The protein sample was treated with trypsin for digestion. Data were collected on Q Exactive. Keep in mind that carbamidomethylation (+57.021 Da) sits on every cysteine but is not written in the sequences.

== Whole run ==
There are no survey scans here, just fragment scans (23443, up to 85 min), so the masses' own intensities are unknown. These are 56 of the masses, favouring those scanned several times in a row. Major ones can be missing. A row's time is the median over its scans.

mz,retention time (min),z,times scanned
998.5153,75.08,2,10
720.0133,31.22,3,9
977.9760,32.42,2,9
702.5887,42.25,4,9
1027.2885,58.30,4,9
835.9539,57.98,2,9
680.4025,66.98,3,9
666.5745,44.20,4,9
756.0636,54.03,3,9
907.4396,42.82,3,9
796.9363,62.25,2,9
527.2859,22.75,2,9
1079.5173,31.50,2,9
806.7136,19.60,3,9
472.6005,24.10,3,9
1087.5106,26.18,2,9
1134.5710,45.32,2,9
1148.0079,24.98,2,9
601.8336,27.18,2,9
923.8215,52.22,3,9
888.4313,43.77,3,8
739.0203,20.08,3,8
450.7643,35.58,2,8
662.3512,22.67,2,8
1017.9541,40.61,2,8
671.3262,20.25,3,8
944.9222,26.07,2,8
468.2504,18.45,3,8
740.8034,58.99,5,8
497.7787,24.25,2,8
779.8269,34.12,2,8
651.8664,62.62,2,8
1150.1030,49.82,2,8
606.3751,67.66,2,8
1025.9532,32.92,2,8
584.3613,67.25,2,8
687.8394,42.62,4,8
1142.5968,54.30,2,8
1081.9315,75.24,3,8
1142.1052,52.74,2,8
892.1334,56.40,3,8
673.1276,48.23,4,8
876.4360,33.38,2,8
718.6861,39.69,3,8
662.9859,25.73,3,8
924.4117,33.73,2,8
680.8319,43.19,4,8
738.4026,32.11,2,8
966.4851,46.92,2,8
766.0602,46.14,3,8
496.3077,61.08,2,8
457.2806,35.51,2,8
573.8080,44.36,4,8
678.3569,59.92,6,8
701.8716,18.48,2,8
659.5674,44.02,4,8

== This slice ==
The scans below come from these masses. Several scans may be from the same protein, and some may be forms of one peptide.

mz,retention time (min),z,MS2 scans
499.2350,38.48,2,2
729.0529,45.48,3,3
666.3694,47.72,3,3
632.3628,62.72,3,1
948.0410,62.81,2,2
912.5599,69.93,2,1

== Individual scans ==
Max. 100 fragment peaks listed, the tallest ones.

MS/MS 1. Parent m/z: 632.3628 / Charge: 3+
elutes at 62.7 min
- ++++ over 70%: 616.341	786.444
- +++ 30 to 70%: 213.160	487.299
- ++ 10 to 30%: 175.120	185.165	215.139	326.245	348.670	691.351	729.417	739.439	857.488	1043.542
Likeliest peptide: LVLIGQDLDAAGLEAQLR (very strong)
Peak identities: 175.12 = y1, 487.30 = y4, 616.34 = y5, 729.42 = y6, 786.44 = y7, 857.49 = y8, 1043.54 = y10, 213.16 = b2, 326.25 = b3, 739.44 = b7, 691.35 = y13-H2O^2+, 185.17 = a2

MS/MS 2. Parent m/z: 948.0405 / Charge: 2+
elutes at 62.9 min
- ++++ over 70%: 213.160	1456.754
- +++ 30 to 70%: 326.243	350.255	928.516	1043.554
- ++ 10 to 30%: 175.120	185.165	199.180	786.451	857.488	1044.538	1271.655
Same neutral mass as scan 1, in a different charge state and at about the same time. Shared peaks include scan 1's b2, b3, y1, y7, y8 and y10.
Likeliest peptide: LVLIGQDLDAAGLEAQLR (very strong)
Peak identities: 175.12 = y1, 786.45 = y7, 857.49 = y8, 928.52 = y9, 1043.55 = y10, 1271.66 = y12, 1456.75 = y14, 213.16 = b2, 326.24 = b3, 185.17 = a2

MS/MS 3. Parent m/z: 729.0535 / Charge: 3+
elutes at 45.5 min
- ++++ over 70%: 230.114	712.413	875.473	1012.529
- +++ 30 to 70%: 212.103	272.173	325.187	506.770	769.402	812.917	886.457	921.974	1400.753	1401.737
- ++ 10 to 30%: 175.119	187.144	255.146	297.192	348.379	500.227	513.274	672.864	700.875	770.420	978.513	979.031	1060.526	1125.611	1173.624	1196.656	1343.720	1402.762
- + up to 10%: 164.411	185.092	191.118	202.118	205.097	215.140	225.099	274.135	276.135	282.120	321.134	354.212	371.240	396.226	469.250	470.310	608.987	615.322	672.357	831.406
Likeliest peptide: GATLAFSHGFAIHYNQVVPR (very strong)
Peak identities: 175.12 = y1, 272.17 = y2, 371.24 = y3, 470.31 = y4, 712.41 = y6, 875.47 = y7, 1012.53 = y8, 506.77 = y8^2+, 1125.61 = y9, 1196.66 = y10, 1343.72 = y11, 672.36 = y11^2+, 1400.75 = y12, 700.88 = y12^2+, 769.40 = y13^2+, 812.92 = y14^2+, 886.46 = y15^2+, 921.97 = y16^2+, 978.51 = y17^2+, 230.11 = b3, 1060.53 = b11, 1173.62 = b12, 255.15 = y2-NH3, 354.21 = y3-NH3, 212.10 = b3-H2O, 325.19 = b4-H2O, 396.23 = b5-H2O, 202.12 = a3, 187.14 = TL-CO internal, 205.10 = GF internal, 215.14 = TL internal, 225.10 = SH internal, 276.14 = GFA internal, 282.12 = SHG internal, 672.86 = y11^2+ isotope

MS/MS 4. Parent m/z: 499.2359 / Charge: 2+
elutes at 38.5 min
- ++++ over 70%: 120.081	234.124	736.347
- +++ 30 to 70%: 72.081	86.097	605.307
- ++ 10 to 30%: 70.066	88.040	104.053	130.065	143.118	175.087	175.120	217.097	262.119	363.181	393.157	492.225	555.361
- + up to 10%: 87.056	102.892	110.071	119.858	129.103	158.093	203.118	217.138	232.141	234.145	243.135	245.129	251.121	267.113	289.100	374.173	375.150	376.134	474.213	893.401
Likeliest peptide: NFMIEMGR (very strong)
Peak identities: 175.12 = y1, 232.14 = y2, 363.18 = y3, 492.23 = y4, 605.31 = y5, 736.35 = y6, 262.12 = b2, 393.16 = b3, 158.09 = y1-NH3, 474.21 = y4-H2O, 375.15 = b3-H2O, 376.13 = b3-NH3, 87.06 = a1, 234.12 = a2, 243.14 = IE internal, 374.17 = MIE internal, 86.10 = imm L/I, 104.05 = imm M, 120.08 = imm F

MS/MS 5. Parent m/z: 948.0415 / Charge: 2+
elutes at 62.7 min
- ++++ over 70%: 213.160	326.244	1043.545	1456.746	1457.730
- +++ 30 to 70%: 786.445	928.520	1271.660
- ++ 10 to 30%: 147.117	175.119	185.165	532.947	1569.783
The same neutral mass as scan 1, at another charge and at about the same time. Shared peaks include scan 1's b2, b3, y1, y7 and y10.
Likeliest peptide: LVLIGQDLDAAGLEAQLR (strong)
Peak identities: 175.12 = y1, 786.45 = y7, 928.52 = y9, 1043.55 = y10, 1271.66 = y12, 1456.75 = y14, 213.16 = b2, 326.24 = b3, 185.17 = a2

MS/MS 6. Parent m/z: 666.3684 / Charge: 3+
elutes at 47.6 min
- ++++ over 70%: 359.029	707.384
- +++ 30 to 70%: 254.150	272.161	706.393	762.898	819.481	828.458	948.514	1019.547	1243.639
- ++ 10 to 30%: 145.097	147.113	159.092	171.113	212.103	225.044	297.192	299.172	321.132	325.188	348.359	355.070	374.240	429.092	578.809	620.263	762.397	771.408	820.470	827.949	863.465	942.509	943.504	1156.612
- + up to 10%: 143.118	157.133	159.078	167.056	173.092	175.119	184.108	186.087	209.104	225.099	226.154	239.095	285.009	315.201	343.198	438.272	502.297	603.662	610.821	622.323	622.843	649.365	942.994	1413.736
Likeliest peptide: LGTALQGLSHAEIGFQGGLK (very strong)
Peak identities: 147.11 = y1, 374.24 = y4, 502.30 = y5, 649.37 = y6, 325.19 = y6^2+, 706.39 = y7, 819.48 = y8, 948.51 = y9, 1019.55 = y10, 1156.61 = y11, 578.81 = y11^2+, 1243.64 = y12, 622.32 = y12^2+, 1413.74 = y14, 707.38 = y14^2+, 771.41 = y15^2+, 827.95 = y16^2+, 863.47 = y17^2+, 942.51 = y19^2+, 171.11 = b2, 272.16 = b3, 343.20 = b4, 762.40 = y15-H2O^2+, 762.90 = y15-NH3^2+, 254.15 = b3-H2O, 438.27 = b5-H2O, 143.12 = a2, 315.20 = a4, 145.10 = TA-CO internal, 159.08 = GT internal, 173.09 = TA internal, 186.09 = QG internal, 209.10 = HA internal, 225.10 = SH internal, 299.17 = LQG internal, 828.46 = y16^2+ isotope

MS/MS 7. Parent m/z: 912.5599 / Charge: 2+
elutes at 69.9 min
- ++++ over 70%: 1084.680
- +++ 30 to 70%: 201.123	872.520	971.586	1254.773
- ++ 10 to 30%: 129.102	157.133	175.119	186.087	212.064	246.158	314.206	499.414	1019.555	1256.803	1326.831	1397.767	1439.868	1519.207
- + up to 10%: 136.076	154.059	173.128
Likeliest peptide: SLIANAGILVSEVVLVAR (very strong)
Peak identities: 175.12 = y1, 246.16 = y2, 872.52 = y8, 971.59 = y9, 1084.68 = y10, 1254.77 = y12, 1439.87 = y14, 201.12 = b2, 314.21 = b3, 173.13 = a2, 186.09 = AN internal

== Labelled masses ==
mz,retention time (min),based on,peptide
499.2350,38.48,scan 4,NFMIEMGR
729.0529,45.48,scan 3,GATLAFSHGFAIHYNQVVPR
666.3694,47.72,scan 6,LGTALQGLSHAEIGFQGGLK
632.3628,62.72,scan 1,LVLIGQDLDAAGLEAQLR
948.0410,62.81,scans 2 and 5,LVLIGQDLDAAGLEAQLR
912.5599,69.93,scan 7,SLIANAGILVSEVVLVAR